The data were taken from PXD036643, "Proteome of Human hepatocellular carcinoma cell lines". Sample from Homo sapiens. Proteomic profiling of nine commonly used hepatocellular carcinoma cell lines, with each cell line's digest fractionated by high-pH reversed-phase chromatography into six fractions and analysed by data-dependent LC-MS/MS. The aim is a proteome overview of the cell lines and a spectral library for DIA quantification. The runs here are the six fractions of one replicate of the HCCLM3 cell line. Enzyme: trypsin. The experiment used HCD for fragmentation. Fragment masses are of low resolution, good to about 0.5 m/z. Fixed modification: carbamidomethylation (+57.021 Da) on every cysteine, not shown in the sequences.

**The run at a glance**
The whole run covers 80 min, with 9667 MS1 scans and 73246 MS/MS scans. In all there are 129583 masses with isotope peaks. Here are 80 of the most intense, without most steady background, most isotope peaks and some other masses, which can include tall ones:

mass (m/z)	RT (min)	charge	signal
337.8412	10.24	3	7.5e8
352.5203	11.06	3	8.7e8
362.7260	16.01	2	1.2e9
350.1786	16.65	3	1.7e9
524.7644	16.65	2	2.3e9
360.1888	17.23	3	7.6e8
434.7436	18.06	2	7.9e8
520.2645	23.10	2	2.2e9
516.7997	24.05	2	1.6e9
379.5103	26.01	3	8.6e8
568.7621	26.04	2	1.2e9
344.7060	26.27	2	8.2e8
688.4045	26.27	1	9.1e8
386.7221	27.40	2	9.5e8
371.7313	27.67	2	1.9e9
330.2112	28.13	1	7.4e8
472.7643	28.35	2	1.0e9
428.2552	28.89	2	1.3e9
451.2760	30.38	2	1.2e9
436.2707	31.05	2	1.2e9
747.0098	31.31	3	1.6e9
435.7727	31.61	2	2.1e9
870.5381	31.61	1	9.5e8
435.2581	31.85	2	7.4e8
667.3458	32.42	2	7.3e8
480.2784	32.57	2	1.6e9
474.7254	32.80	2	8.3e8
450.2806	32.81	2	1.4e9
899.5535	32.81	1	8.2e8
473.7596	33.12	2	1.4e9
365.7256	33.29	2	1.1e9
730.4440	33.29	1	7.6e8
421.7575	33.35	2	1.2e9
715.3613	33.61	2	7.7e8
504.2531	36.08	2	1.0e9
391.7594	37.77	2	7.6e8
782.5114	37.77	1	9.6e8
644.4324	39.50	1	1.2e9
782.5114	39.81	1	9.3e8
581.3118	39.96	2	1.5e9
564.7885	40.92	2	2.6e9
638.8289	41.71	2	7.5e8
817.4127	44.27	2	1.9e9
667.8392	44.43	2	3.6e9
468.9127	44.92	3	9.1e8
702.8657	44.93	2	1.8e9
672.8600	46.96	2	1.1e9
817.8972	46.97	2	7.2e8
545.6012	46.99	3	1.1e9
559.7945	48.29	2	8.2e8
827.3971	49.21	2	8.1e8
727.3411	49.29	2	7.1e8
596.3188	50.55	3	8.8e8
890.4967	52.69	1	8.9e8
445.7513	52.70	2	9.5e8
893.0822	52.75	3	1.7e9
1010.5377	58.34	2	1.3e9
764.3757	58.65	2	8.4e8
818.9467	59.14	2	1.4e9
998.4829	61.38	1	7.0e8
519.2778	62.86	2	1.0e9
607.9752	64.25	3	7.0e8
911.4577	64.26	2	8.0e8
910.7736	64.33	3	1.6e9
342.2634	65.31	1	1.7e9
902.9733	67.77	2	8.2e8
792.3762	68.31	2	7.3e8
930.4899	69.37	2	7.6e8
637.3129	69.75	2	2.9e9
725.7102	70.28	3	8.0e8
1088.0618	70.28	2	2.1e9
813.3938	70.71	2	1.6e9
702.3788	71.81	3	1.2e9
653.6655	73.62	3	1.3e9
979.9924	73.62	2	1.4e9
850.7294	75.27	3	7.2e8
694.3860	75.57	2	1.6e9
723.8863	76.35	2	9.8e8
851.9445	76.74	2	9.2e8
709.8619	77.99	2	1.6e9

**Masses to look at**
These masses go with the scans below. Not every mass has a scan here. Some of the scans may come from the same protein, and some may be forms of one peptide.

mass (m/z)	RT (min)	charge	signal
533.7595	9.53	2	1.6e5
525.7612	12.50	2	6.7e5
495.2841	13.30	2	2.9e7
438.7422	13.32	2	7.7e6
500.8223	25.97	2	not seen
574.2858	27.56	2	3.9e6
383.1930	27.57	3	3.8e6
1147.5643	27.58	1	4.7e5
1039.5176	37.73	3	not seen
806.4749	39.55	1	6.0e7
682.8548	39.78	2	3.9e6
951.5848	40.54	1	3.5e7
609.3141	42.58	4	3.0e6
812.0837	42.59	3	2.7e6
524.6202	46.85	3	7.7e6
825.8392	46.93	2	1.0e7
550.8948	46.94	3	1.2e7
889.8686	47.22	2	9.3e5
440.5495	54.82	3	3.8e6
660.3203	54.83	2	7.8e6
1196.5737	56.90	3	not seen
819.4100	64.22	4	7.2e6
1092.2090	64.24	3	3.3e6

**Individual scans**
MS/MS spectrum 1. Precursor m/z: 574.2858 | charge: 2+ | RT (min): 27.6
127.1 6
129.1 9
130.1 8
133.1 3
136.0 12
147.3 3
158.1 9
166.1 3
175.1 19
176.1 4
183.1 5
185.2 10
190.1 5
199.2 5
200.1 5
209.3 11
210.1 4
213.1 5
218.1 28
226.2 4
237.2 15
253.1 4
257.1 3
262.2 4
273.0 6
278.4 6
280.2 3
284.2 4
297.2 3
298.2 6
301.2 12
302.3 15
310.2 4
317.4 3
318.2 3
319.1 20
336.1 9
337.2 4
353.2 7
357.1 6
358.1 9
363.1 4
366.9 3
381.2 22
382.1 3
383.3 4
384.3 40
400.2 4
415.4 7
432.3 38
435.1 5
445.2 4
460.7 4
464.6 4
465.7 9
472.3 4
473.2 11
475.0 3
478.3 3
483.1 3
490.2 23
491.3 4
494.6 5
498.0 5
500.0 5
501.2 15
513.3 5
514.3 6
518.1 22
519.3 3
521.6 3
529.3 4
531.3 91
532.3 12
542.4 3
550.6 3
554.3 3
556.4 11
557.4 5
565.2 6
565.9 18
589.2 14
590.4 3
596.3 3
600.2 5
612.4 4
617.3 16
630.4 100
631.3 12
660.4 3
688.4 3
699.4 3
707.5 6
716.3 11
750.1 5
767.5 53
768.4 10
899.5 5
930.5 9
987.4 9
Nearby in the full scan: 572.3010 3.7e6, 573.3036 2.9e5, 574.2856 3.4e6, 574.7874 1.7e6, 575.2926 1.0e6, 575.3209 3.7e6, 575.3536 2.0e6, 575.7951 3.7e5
Candidates, best first:
  CGYHVVIGSR | high
Fragment annotation: [(133.1, "a1"), (136.0, "imm Y"), (158.1, "y1-17"), (175.1, "y1"), (190.1, "a2"), (218.1, "b2"), (262.2, "y2"), (301.2, "y3-18"), (302.3, "y3-17"), (319.1, "y3"), (353.2, "a3"), (363.1, "b3-18"), (381.2, "b3"), (382.1, "b3 M+1"), (384.3, "y7^2+"), (432.3, "y4"), (465.7, "y8^2+"), (490.2, "a4"), (501.2, "b4-17"), (514.3, "y5-17"), (518.1, "b4"), (531.3, "y5"), (532.3, "y5 M+1"), (589.2, "a5"), (612.4, "y6-18"), (617.3, "b5"), (630.4, "y6"), (631.3, "y6 M+1"), (688.4, "a6"), (716.3, "b6"), (767.5, "y7"), (768.4, "y7 M+1"), (930.5, "y8")]

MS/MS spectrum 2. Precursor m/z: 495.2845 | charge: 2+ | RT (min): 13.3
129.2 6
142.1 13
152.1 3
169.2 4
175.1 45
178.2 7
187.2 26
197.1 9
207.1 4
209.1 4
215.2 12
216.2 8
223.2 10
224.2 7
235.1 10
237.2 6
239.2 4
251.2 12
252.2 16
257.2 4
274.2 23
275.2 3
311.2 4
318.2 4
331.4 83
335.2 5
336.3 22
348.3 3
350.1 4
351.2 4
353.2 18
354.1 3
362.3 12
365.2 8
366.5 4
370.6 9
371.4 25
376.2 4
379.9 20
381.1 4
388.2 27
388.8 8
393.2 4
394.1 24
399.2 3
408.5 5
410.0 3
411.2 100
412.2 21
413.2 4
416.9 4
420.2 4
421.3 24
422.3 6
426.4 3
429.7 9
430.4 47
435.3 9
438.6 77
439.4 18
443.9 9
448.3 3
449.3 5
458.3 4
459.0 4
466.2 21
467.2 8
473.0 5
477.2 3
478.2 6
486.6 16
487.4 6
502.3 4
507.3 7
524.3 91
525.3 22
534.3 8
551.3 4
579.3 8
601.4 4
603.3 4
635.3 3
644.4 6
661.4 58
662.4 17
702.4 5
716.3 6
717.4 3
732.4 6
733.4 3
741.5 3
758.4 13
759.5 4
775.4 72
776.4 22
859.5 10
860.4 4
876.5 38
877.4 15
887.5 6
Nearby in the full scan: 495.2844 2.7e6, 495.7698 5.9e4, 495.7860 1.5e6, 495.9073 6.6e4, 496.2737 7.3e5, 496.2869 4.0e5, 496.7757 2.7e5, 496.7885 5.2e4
Candidates, best first:
  ITNHIHVR | high
Fragment annotation: [(175.1, "y1"), (187.2, "a2"), (197.1, "b2-18"), (215.2, "b2"), (274.2, "y2"), (311.2, "b3-18"), (331.4, "y5^2+"), (388.2, "y6^2+"), (393.2, "y3-18"), (411.2, "y3"), (412.2, "y3 M+1"), (438.6, "y7^2+"), (448.3, "b4-18"), (449.3, "b4-17"), (466.2, "b4"), (467.2, "b4 M+1"), (507.3, "y4-17"), (524.3, "y4"), (525.3, "y4 M+1"), (579.3, "b5"), (644.4, "y5-17"), (661.4, "y5"), (662.4, "y5 M+1"), (716.3, "b6"), (717.4, "b6 M+1"), (758.4, "y6-17"), (759.5, "y6-17 M+1"), (775.4, "y6"), (776.4, "y6 M+1"), (859.5, "y7-17"), (860.4, "y7-17 M+1"), (876.5, "y7"), (877.4, "y7 M+1")]

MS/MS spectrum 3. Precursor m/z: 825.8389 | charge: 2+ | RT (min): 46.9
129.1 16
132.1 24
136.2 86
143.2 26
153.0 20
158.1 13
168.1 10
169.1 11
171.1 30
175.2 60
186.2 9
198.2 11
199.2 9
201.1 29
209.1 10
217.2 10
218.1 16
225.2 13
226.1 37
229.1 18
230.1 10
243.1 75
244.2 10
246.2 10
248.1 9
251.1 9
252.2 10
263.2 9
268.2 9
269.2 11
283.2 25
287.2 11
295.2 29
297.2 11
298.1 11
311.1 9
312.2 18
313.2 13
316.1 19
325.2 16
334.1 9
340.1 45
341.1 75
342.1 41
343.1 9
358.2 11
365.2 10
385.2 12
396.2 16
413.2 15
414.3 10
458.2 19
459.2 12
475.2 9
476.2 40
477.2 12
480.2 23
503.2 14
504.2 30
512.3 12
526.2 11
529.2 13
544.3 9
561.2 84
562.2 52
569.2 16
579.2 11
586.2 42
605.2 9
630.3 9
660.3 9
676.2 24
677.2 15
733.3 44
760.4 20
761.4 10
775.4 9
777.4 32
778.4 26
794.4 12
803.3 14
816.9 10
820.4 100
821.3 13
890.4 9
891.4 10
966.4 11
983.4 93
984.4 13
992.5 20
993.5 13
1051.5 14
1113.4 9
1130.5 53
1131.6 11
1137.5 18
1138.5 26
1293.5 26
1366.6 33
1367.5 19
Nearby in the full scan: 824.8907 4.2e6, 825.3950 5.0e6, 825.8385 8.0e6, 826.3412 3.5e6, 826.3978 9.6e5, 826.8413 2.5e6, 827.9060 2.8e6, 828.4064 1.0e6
Candidates, best first:
  QGGDYFYSFGGCHR | high
Fragment annotation: [(136.2, "imm Y"), (158.1, "a2 or y1-17"), (168.1, "b2-18"), (169.1, "b2-17"), (175.2, "y1"), (186.2, "b2"), (225.2, "b3-18"), (226.1, "b3-17"), (243.1, "b3"), (295.2, "y2-17"), (312.2, "y2"), (340.1, "b4-18"), (341.1, "b4-17"), (358.2, "b4"), (503.2, "b5-18"), (504.2, "b5-17"), (529.2, "y4"), (569.2, "y5-17"), (586.2, "y5"), (733.3, "y6"), (803.3, "y7-17 or a7"), (816.9, "parent-18^2+"), (820.4, "y7"), (821.3, "y7 M+1"), (966.4, "y8-17"), (983.4, "y8"), (984.4, "y8 M+1"), (1130.5, "y9"), (1131.6, "y9 M+1"), (1293.5, "y10")]

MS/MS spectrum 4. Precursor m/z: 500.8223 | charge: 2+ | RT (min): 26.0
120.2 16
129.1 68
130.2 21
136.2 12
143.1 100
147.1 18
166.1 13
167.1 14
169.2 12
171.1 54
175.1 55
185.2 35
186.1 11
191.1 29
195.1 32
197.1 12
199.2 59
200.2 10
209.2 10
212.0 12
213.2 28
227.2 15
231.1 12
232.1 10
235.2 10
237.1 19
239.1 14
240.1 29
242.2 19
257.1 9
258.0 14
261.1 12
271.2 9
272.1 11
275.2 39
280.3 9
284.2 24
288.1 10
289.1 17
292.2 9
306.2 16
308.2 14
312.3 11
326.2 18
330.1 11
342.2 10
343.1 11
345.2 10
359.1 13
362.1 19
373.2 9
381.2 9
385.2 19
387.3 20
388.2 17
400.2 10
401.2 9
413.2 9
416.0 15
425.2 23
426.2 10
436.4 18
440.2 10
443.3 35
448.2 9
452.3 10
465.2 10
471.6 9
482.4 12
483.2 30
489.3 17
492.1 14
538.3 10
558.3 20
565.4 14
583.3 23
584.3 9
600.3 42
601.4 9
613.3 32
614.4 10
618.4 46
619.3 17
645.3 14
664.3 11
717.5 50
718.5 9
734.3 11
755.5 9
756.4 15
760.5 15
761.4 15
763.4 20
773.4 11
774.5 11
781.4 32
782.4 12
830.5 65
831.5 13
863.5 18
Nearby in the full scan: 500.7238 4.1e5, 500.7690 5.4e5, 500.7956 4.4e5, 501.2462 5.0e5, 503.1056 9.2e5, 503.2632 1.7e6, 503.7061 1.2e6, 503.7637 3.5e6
Candidates, best first:
  AVLVETIKK | high
Fragment annotation: [(129.1, "y1-18"), (143.1, "a2"), (147.1, "y1"), (171.1, "b2"), (275.2, "y2"), (284.2, "b3"), (489.3, "y4"), (492.1, "parent-18^2+"), (613.3, "b6"), (614.4, "b6 M+1"), (618.4, "y5"), (619.3, "y5 M+1"), (717.5, "y6"), (718.5, "y6 M+1"), (830.5, "y7"), (831.5, "y7 M+1")]

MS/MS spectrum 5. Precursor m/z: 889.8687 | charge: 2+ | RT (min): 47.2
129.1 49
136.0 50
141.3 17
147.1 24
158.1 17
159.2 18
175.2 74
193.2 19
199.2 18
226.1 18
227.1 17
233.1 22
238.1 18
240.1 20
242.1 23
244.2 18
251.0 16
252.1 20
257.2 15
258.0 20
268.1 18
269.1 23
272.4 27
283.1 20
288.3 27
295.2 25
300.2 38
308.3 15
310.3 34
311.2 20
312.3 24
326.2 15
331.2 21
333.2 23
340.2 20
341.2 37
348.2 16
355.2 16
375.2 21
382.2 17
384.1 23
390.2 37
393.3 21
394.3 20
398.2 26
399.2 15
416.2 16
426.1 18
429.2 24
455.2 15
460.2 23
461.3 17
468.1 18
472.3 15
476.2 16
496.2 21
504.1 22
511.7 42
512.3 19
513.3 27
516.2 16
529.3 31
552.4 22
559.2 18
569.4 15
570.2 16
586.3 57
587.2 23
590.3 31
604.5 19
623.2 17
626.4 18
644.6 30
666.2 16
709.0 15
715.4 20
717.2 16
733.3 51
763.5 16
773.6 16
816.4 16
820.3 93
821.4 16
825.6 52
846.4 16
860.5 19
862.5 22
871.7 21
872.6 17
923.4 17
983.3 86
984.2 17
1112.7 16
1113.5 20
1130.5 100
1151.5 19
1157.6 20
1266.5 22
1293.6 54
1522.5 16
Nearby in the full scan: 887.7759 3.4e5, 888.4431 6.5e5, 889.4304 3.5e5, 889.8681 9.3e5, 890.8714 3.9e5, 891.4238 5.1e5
Compared with scan 3, the neutral mass is about 128.06 Da heavier. The peaks in common include that scan's y2, y4, y5, y6, y7, y8, y9 and y10.
Candidates, best first:
  GAQGGDYFYSFGGCHR | high
Fragment annotation: [(129.1, "b2"), (136.0, "imm Y"), (158.1, "y1-17"), (175.2, "y1"), (240.1, "b3-17"), (257.2, "b3"), (295.2, "y2-17"), (312.3, "y2"), (455.2, "y3-17"), (468.1, "b6-18"), (472.3, "y3"), (529.3, "y4"), (586.3, "y5"), (587.2, "y5 M+1"), (715.4, "y6-18"), (733.3, "y6"), (820.3, "y7"), (821.4, "y7 M+1"), (983.3, "y8"), (984.2, "y8 M+1"), (1113.5, "y9-17"), (1130.5, "y9"), (1293.6, "y10"), (1522.5, "y13")]

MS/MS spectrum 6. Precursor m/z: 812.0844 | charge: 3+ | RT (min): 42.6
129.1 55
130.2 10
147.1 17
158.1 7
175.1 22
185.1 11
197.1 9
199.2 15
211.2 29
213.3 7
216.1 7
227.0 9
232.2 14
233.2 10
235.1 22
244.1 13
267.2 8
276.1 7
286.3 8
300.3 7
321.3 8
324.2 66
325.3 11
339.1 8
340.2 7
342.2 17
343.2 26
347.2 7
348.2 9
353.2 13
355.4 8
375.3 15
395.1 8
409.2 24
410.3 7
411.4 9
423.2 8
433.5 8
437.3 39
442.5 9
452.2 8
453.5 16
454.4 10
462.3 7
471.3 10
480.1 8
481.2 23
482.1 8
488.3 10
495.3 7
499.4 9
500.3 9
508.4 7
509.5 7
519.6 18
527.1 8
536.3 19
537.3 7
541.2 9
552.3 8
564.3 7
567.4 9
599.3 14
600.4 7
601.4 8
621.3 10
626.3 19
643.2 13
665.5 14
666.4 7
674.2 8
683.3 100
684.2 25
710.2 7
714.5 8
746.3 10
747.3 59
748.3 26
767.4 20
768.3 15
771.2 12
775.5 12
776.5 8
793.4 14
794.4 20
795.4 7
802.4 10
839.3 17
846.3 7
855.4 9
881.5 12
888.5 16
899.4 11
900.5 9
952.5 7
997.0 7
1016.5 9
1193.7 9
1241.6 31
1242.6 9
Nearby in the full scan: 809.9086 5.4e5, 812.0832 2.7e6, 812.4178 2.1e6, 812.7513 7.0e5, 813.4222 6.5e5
Candidates, best first:
  IKPHLM[+15.9949]SQELPEDWDKQPVK | fairly high
Fragment annotation: [(129.1, "y1-18"), (147.1, "y1"), (300.3, "y5^2+"), (321.3, "b3-18"), (339.1, "b3"), (343.2, "y3"), (471.3, "y4"), (508.4, "y8^2+"), (599.3, "y5"), (600.4, "y5 M+1"), (621.3, "y10^2+"), (714.5, "y6"), (1193.7, "b10"), (1241.6, "y10"), (1242.6, "y10 M+1")]

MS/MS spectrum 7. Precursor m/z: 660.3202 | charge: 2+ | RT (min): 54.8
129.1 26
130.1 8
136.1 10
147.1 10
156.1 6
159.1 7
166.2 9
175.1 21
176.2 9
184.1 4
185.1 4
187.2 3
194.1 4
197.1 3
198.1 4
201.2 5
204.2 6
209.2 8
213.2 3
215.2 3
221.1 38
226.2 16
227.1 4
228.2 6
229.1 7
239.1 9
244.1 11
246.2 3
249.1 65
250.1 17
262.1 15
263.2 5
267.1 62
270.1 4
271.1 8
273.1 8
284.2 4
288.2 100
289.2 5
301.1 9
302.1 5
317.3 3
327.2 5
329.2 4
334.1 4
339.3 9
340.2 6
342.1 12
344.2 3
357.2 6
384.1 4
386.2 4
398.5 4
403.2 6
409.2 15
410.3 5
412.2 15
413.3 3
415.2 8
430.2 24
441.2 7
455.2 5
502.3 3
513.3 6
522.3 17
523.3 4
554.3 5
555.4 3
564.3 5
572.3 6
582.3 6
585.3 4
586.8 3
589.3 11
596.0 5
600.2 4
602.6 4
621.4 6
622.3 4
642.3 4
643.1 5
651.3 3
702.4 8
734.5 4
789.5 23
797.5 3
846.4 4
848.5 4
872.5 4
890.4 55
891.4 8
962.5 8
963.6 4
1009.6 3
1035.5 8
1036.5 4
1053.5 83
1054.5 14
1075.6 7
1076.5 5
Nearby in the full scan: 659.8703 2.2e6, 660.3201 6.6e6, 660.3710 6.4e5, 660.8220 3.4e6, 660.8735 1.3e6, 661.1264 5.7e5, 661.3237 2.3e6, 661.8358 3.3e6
Candidates, best first:
  EHYTSLWDLR | high
Fragment annotation: [(136.1, "imm Y"), (159.1, "imm W"), (175.1, "y1"), (239.1, "a2"), (249.1, "b2-18"), (267.1, "b2"), (271.1, "y2-17"), (288.2, "y2"), (403.2, "y3"), (412.2, "b3-18"), (413.3, "b3-18 M+1"), (430.2, "b3"), (513.3, "b4-18"), (572.3, "y4-17"), (589.3, "y4"), (600.2, "b5-18"), (702.4, "y5"), (789.5, "y6"), (872.5, "y7-18"), (890.4, "y7"), (891.4, "y7 M+1"), (1035.5, "y8-18"), (1053.5, "y8"), (1054.5, "y8 M+1")]

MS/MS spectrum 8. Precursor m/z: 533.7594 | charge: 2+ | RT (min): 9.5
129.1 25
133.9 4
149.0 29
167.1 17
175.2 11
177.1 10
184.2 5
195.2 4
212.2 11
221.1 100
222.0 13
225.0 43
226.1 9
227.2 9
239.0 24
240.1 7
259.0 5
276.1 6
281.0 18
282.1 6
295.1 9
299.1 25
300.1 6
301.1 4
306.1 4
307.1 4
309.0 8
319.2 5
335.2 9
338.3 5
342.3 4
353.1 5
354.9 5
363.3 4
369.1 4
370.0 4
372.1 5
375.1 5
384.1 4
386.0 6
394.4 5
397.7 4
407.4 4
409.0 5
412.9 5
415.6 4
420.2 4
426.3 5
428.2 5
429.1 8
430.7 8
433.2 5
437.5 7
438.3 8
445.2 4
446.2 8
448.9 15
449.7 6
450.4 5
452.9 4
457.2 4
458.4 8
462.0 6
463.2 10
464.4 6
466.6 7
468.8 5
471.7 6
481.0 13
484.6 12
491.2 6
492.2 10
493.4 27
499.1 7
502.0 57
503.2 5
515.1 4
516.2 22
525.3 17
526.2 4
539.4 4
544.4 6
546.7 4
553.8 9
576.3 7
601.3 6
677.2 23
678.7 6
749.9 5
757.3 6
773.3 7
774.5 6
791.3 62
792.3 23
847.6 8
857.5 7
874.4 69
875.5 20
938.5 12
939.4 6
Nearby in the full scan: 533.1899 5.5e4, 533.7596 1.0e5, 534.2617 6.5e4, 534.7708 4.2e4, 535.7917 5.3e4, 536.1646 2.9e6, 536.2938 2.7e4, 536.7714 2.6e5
Candidates, best first:
  KM[+15.9949]NTIQCR | high
Fragment annotation: [(175.2, "y1"), (276.1, "b2"), (335.2, "y2"), (372.1, "b3-18"), (445.2, "y3-18"), (446.2, "y3-17"), (463.2, "y3"), (491.2, "b4"), (677.2, "y5"), (791.3, "y6"), (792.3, "y6 M+1"), (874.4, "b7-18"), (875.5, "b7-18 M+1"), (938.5, "y7"), (939.4, "y7 M+1")]

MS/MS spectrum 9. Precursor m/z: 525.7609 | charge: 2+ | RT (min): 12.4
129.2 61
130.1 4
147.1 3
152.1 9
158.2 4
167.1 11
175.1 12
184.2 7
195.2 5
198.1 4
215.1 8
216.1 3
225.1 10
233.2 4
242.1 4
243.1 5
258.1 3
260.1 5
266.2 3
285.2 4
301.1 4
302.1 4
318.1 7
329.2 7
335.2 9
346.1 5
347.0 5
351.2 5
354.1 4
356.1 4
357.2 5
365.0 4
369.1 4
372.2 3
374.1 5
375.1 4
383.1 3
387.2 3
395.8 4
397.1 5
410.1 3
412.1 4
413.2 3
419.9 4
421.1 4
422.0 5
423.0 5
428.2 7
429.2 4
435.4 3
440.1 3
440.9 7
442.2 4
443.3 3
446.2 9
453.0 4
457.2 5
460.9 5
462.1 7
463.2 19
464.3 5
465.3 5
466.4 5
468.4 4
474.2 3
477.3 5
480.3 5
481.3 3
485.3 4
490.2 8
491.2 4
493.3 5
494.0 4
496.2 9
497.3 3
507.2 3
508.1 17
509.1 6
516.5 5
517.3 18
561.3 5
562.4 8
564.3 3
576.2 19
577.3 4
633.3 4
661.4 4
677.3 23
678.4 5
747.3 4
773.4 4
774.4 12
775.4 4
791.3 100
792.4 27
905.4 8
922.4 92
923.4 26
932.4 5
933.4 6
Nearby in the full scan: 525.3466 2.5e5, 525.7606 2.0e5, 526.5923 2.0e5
Compared with scan 8, this peptide measures about 16.00 Da lighter. Recurring here: that scan's y1, y2, y3, y5 and y6. Moved by the same mass: scan 8's b2 to 260.1, y7 to 922.4.
Candidates, best first:
  KMNTIQCR | high
Fragment annotation: [(175.1, "y1"), (242.1, "b2-18"), (243.1, "b2-17"), (260.1, "b2"), (318.1, "y2-17"), (335.2, "y2"), (346.1, "a3"), (356.1, "b3-18"), (357.2, "b3-17"), (446.2, "y3-17"), (457.2, "b4-18"), (463.2, "y3"), (464.3, "y3 M+1"), (576.2, "y4"), (577.3, "y4 M+1"), (677.3, "y5"), (678.4, "y5 M+1"), (773.4, "y6-18"), (774.4, "y6-17"), (775.4, "y6-17 M+1"), (791.3, "y6"), (792.4, "y6 M+1"), (905.4, "y7-17"), (922.4, "y7"), (923.4, "y7 M+1")]

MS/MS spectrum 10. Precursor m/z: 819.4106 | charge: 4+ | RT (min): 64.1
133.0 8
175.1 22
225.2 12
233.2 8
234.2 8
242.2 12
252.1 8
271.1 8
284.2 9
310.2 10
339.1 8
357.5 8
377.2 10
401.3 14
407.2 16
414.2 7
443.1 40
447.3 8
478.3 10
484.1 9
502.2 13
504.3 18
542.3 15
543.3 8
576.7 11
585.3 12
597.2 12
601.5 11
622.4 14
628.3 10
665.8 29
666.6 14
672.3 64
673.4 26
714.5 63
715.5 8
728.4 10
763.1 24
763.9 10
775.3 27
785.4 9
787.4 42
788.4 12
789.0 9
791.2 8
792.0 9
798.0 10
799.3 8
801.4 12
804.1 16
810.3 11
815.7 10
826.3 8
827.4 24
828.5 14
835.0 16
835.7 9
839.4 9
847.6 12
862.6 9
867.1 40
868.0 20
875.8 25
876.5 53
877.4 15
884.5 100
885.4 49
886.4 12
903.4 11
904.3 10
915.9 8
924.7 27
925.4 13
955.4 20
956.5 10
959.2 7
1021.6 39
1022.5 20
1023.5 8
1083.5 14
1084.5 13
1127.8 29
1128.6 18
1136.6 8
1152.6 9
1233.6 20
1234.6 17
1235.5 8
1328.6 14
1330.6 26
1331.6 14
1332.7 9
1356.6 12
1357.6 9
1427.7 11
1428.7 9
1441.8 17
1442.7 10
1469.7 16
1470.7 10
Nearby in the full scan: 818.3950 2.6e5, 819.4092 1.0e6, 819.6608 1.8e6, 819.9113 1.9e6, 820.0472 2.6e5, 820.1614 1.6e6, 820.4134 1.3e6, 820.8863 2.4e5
Candidates, best first:
  RGEIEELQQCLLHSGPPPPDHPDAAEILR | high
Fragment annotation: [(175.1, "y1"), (271.1, "y2-17"), (357.5, "b6^2+"), (401.3, "y3"), (414.2, "b7^2+"), (443.1, "y8^2+"), (478.3, "b8^2+"), (542.3, "b9^2+"), (585.3, "b5"), (601.5, "y5"), (622.4, "b10^2+"), (665.8, "y12^2+"), (672.3, "y6"), (673.4, "y6 M+1"), (714.5, "y13^2+ or b6"), (763.1, "y14^2+"), (787.4, "y7"), (788.4, "y7 M+1"), (799.3, "a7"), (804.1, "b13^2+"), (827.4, "b7"), (828.5, "b7 M+1"), (835.0, "y16^2+"), (847.6, "b14^2+"), (867.1, "b15-18^2+"), (875.8, "b15^2+"), (884.5, "y8"), (885.4, "y8 M+1"), (903.4, "y17^2+"), (924.7, "b16^2+"), (955.4, "b8"), (956.5, "b8 M+1"), (1021.6, "y9 or b18^2+"), (1083.5, "b9"), (1084.5, "b9 M+1"), (1127.8, "b20^2+"), (1136.6, "y10"), (1233.6, "y11"), (1234.6, "y11 M+1"), (1328.6, "a11 or b24-18^2+"), (1330.6, "y12"), (1331.6, "y12 M+1"), (1356.6, "b11"), (1357.6, "b11 M+1"), (1427.7, "y13"), (1428.7, "y13 M+1"), (1441.8, "a12"), (1469.7, "b12"), (1470.7, "b12 M+1")]

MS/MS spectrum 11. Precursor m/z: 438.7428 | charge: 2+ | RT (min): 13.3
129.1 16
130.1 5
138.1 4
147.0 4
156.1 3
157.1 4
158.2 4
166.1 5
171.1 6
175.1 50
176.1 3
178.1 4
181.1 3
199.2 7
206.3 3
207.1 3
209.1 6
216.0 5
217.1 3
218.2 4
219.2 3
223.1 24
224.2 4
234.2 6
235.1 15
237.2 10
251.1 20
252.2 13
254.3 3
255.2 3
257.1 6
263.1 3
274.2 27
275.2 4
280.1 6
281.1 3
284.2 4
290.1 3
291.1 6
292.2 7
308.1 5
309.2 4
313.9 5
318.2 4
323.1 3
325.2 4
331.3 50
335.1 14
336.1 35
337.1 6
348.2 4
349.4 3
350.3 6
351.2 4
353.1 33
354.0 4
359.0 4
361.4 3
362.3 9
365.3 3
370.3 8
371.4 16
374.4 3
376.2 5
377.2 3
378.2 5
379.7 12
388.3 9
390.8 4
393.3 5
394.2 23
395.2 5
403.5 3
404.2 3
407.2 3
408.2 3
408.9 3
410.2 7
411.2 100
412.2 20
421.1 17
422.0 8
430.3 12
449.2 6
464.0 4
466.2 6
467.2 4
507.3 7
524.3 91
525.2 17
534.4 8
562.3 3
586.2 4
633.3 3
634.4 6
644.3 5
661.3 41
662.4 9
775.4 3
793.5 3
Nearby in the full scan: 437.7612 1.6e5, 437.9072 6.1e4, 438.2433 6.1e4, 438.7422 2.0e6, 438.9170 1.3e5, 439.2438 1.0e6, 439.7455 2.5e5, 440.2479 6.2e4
Relative to scan 2, this peptide measures about 113.08 Da lighter. The two peak together, so the shorter may have broken off the longer in the ion source. The peaks in common include that scan's y1, y2, y3, y4, y5, y5^2+, y6 and y6^2+. Shifted by that mass: that scan's b4 to 353.1 (b3 here), b5 to 466.2 (b4 here).
Candidates, best first:
  TNHIHVR | high
Fragment annotation: [(157.1, "y1-18"), (175.1, "y1"), (216.0, "b2"), (257.1, "y2-17"), (274.2, "y2"), (331.3, "y5^2+"), (335.1, "b3-18"), (336.1, "b3-17"), (353.1, "b3"), (354.0, "b3 M+1"), (388.3, "y6^2+"), (394.2, "y3-17"), (395.2, "y3-17 M+1"), (411.2, "y3"), (412.2, "y3 M+1"), (449.2, "b4-17"), (466.2, "b4"), (507.3, "y4-17"), (524.3, "y4"), (525.2, "y4 M+1"), (586.2, "b5-17"), (644.3, "y5-17"), (661.3, "y5"), (662.4, "y5 M+1"), (775.4, "y6")]

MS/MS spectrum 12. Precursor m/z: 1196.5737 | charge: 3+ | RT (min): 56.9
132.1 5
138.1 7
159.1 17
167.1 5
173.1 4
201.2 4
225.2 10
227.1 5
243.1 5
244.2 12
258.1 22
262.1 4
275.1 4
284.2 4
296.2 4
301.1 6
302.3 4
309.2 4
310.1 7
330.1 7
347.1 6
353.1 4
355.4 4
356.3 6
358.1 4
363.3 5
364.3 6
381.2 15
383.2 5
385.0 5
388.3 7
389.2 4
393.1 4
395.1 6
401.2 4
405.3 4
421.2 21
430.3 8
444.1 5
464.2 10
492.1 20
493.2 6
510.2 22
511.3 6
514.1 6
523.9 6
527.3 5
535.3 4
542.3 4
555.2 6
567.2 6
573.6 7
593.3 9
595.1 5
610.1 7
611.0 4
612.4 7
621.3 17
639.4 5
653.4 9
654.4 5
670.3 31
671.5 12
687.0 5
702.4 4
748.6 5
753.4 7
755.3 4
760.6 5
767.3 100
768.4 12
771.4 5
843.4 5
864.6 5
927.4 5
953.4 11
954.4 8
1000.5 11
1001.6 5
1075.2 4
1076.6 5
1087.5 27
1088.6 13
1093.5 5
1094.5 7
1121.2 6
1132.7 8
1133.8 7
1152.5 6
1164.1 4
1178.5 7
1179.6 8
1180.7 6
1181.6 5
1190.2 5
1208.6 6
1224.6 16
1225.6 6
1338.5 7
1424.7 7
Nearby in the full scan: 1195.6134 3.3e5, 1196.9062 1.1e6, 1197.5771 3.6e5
Candidates, best first:
  [-17.0265]-QPTAEGSGSDAHSVESLTAQNLSLHSGTATPPLTSR | high
Fragment annotation: [(244.2, "y2-18"), (262.1, "y2"), (310.1, "b3"), (381.2, "b4"), (492.1, "b5-18"), (510.2, "b5"), (511.3, "b5 M+1"), (567.2, "b6"), (653.4, "y6-17"), (654.4, "y6-17 M+1"), (670.3, "y6"), (671.5, "y6 M+1"), (753.4, "y7-18"), (771.4, "y7"), (1000.5, "y10"), (1001.6, "y10 M+1"), (1076.6, "y21^2+"), (1087.5, "y11"), (1088.6, "y11 M+1"), (1224.6, "y12"), (1225.6, "y12 M+1"), (1424.7, "y14")]

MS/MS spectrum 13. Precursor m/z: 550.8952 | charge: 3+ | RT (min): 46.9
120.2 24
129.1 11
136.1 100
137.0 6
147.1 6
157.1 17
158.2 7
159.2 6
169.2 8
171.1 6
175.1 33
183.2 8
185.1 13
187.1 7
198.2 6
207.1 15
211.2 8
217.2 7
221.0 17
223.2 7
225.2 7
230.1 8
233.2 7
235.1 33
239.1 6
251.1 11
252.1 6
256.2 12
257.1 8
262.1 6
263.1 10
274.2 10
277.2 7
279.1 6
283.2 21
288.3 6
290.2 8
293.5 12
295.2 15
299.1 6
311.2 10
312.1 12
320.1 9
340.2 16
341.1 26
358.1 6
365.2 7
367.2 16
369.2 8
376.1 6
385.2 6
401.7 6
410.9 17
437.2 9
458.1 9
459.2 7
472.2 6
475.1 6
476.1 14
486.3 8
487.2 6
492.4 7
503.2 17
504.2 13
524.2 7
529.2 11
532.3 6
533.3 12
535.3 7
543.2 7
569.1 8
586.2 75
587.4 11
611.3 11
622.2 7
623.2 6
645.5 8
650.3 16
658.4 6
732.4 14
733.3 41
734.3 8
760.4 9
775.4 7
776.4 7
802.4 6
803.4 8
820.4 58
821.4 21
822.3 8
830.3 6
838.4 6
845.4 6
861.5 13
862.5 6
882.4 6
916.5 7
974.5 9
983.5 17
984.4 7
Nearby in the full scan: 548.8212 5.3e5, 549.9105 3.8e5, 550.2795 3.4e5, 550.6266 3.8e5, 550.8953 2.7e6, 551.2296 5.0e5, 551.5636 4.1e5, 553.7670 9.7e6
The same neutral mass as scan 3, in a different charge state and at about the same time. The peaks in common include that scan's b4, y1, y2, y4, y5, y6, y7 and y8.
Candidates, best first:
  QGGDYFYSFGGCHR | high
Fragment annotation: [(120.2, "imm F"), (136.1, "imm Y"), (157.1, "y1-18 or y2^2+"), (175.1, "y1"), (295.2, "y2-17"), (312.1, "y2"), (340.2, "b4-18"), (341.1, "b4-17"), (358.1, "b4"), (367.2, "y6^2+"), (410.9, "y7^2+"), (472.2, "y3"), (492.4, "y8^2+"), (503.2, "b5-18"), (529.2, "y4"), (533.3, "b9^2+"), (586.2, "y5"), (587.4, "y5 M+1"), (650.3, "b6-18"), (733.3, "y6"), (734.3, "y6 M+1"), (802.4, "y7-18"), (820.4, "y7"), (821.4, "y7 M+1"), (983.5, "y8"), (984.4, "y8 M+1")]

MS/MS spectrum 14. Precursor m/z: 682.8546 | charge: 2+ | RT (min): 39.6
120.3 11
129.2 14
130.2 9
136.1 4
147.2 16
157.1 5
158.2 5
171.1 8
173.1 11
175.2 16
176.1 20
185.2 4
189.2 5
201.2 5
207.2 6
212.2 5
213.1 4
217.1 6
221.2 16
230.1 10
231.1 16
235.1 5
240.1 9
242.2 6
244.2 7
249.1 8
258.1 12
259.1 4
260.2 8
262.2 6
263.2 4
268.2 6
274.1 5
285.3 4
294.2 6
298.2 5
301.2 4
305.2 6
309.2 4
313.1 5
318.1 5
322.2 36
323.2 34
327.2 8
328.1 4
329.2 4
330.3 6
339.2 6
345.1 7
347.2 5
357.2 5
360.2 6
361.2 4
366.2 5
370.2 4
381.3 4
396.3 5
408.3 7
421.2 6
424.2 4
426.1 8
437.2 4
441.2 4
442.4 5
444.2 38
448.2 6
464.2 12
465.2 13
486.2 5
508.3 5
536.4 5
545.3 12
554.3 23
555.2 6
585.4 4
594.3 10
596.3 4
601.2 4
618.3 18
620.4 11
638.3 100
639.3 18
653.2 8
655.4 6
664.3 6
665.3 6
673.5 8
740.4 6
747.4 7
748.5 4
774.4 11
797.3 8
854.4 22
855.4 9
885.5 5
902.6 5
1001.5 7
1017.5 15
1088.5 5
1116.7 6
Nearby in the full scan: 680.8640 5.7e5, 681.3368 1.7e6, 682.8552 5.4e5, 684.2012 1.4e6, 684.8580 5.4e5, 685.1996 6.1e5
Candidates, best first:
  FTVDQTQTPSLK | high
Fragment annotation: [(129.2, "y1-18"), (147.2, "y1"), (221.2, "a2"), (231.1, "b2-18"), (242.2, "y2-18"), (249.1, "b2"), (260.2, "y2"), (347.2, "y3"), (444.2, "y4"), (545.3, "y5"), (655.4, "y6-18"), (664.3, "a6"), (673.5, "y6"), (774.4, "y7"), (885.5, "y8-17"), (1001.5, "b9-17"), (1017.5, "y9"), (1088.5, "b10-17"), (1116.7, "y10")]

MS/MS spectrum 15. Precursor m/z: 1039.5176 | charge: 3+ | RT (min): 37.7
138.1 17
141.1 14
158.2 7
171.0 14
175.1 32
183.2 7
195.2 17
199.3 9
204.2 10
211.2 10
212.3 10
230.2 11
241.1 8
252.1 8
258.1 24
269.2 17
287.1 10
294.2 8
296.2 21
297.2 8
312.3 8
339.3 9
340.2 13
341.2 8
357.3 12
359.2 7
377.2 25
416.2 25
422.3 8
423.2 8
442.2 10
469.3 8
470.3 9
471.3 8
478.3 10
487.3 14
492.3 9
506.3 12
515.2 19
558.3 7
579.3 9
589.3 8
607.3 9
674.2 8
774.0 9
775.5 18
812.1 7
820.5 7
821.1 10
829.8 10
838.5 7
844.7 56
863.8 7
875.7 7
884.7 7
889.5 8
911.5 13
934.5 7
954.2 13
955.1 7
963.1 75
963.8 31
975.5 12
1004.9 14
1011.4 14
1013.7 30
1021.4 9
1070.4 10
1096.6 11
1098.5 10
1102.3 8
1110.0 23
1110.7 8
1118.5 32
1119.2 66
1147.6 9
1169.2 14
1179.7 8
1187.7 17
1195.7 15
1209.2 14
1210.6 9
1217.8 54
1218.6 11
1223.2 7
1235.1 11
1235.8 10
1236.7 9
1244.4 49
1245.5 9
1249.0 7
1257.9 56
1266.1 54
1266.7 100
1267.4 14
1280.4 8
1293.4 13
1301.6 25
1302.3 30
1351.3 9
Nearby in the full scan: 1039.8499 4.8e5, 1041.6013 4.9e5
Candidates, best first:
  GTQEVAPPTPLTPTSHTANTSPRPVSGMER | high
Fragment annotation: [(141.1, "b2-18"), (158.2, "y1-17"), (175.1, "y1"), (269.2, "b3-18"), (287.1, "b3"), (416.2, "b4"), (492.3, "y4"), (515.2, "b5"), (579.3, "y5"), (775.5, "y7"), (820.5, "y15^2+"), (844.7, "y24^3+"), (863.8, "y16^2+"), (963.1, "y18^2+"), (1011.4, "y9-17"), (1013.7, "y19^2+"), (1070.4, "y20^2+"), (1098.5, "y10-17"), (1118.5, "y21^2+"), (1169.2, "y22^2+"), (1217.8, "y23^2+"), (1266.1, "y24^2+"), (1301.6, "y25^2+"), (1351.3, "y26^2+")]

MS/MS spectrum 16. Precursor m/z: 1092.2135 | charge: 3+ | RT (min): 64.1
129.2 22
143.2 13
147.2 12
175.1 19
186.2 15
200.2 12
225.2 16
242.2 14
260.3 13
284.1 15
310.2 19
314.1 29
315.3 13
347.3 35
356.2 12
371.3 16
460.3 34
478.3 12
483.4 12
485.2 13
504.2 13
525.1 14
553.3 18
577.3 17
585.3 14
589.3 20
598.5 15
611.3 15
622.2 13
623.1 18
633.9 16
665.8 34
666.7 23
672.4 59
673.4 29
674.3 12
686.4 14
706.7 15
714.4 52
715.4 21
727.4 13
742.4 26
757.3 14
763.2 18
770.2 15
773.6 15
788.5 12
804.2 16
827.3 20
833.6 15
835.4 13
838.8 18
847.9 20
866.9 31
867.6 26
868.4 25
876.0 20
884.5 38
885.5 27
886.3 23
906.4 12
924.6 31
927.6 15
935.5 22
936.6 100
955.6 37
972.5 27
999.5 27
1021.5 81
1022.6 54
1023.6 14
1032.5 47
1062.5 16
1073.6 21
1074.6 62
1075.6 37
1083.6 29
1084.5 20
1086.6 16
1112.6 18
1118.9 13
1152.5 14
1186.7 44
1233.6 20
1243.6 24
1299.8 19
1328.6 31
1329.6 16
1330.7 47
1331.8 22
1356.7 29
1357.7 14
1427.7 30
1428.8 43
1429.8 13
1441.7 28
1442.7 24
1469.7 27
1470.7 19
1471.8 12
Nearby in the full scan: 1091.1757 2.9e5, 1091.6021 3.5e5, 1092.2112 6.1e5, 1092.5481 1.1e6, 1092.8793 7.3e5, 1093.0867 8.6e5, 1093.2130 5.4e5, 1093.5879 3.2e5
Same neutral mass as scan 10, in a different charge state and at about the same time. Shared peaks include scan 10's y1, y6, y8, y11, y12, y12^2+, y13 and y14^2+.
Candidates, best first:
  RGEIEELQQCLLHSGPPPPDHPDAAEILR | high
Fragment annotation: [(129.2, "a1"), (175.1, "y1"), (186.2, "a2"), (478.3, "b8^2+"), (585.3, "b5"), (665.8, "y12^2+"), (672.4, "y6"), (673.4, "y6 M+1"), (686.4, "a6"), (714.4, "b6 or y13^2+"), (763.2, "y14^2+"), (804.2, "b13^2+"), (876.0, "b15^2+"), (884.5, "y8"), (885.5, "y8 M+1"), (924.6, "b16^2+"), (955.6, "b8"), (1021.5, "y9 or b18^2+"), (1083.6, "b9"), (1084.5, "b9 M+1"), (1233.6, "y11"), (1243.6, "b10"), (1328.6, "b24-18^2+ or a11"), (1330.7, "y12"), (1331.8, "y12 M+1"), (1356.7, "b11"), (1357.7, "b11 M+1"), (1427.7, "y13"), (1428.8, "b26-18^2+"), (1441.7, "a12"), (1469.7, "b12"), (1470.7, "b12 M+1")]

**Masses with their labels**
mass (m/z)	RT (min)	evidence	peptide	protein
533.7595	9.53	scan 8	KM[+15.9949]NTIQCR	HEATR3
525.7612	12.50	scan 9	KMNTIQCR	HEATR3
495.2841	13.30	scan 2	ITNHIHVR	MCM2
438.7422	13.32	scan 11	TNHIHVR	MCM2
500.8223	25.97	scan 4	AVLVETIKK	CLASP2
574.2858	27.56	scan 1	CGYHVVIGSR	STEAP2
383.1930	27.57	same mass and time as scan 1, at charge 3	CGYHVVIGSR	STEAP2
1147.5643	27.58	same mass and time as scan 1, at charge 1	CGYHVVIGSR	STEAP2
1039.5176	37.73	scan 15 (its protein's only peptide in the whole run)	GTQEVAPPTPLTPTSHTANTSPRPVSGMER	CSNK1D (rests on one peptide)
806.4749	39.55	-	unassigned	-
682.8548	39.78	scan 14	FTVDQTQTPSLK	CLASP2
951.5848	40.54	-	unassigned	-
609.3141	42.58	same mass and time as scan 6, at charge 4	IKPHLM[+15.9949]SQELPEDWDKQPVK	P4HB
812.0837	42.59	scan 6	IKPHLM[+15.9949]SQELPEDWDKQPVK	P4HB
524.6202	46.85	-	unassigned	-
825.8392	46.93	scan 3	QGGDYFYSFGGCHR	SRXN1
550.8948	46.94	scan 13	QGGDYFYSFGGCHR	SRXN1
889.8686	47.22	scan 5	GAQGGDYFYSFGGCHR	SRXN1
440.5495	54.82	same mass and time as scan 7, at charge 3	EHYTSLWDLR	STEAP2
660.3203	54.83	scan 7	EHYTSLWDLR	STEAP2
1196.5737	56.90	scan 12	[-17.0265]-QPTAEGSGSDAHSVESLTAQNLSLHSGTATPPLTSR	CLIP2
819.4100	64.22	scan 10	RGEIEELQQCLLHSGPPPPDHPDAAEILR	CLIP2
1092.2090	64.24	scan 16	RGEIEELQQCLLHSGPPPPDHPDAAEILR	CLIP2

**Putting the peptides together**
- Scans 1 and 7: 2 peptides of Metalloreductase STEAP2 (STEAP2, Q8NFT2). These scans cover residues 52-61 and 96-105 of its 490 residues.
- Scans 2 and 11: 2 peptides of DNA replication licensing factor MCM2 (MCM2, P49736). These scans cover residues 277-284 of its 904 residues.
- Scans 3, 5 and 13: 2 peptides of Sulfiredoxin-1 (SRXN1, Q9BYN0). These scans cover residues 86-101 of its 137 residues.
- Scans 4 and 14: 2 peptides of CLIP-associating protein 2 (CLASP2, O75122). These scans cover residues 253-261 and 780-791 of its 1294 residues.
- Scans 10, 12 and 16: 2 peptides of CAP-Gly domain-containing linker protein 2 (CLIP2, Q9UDT6). These scans cover residues 148-183 and 516-544 of its 1046 residues.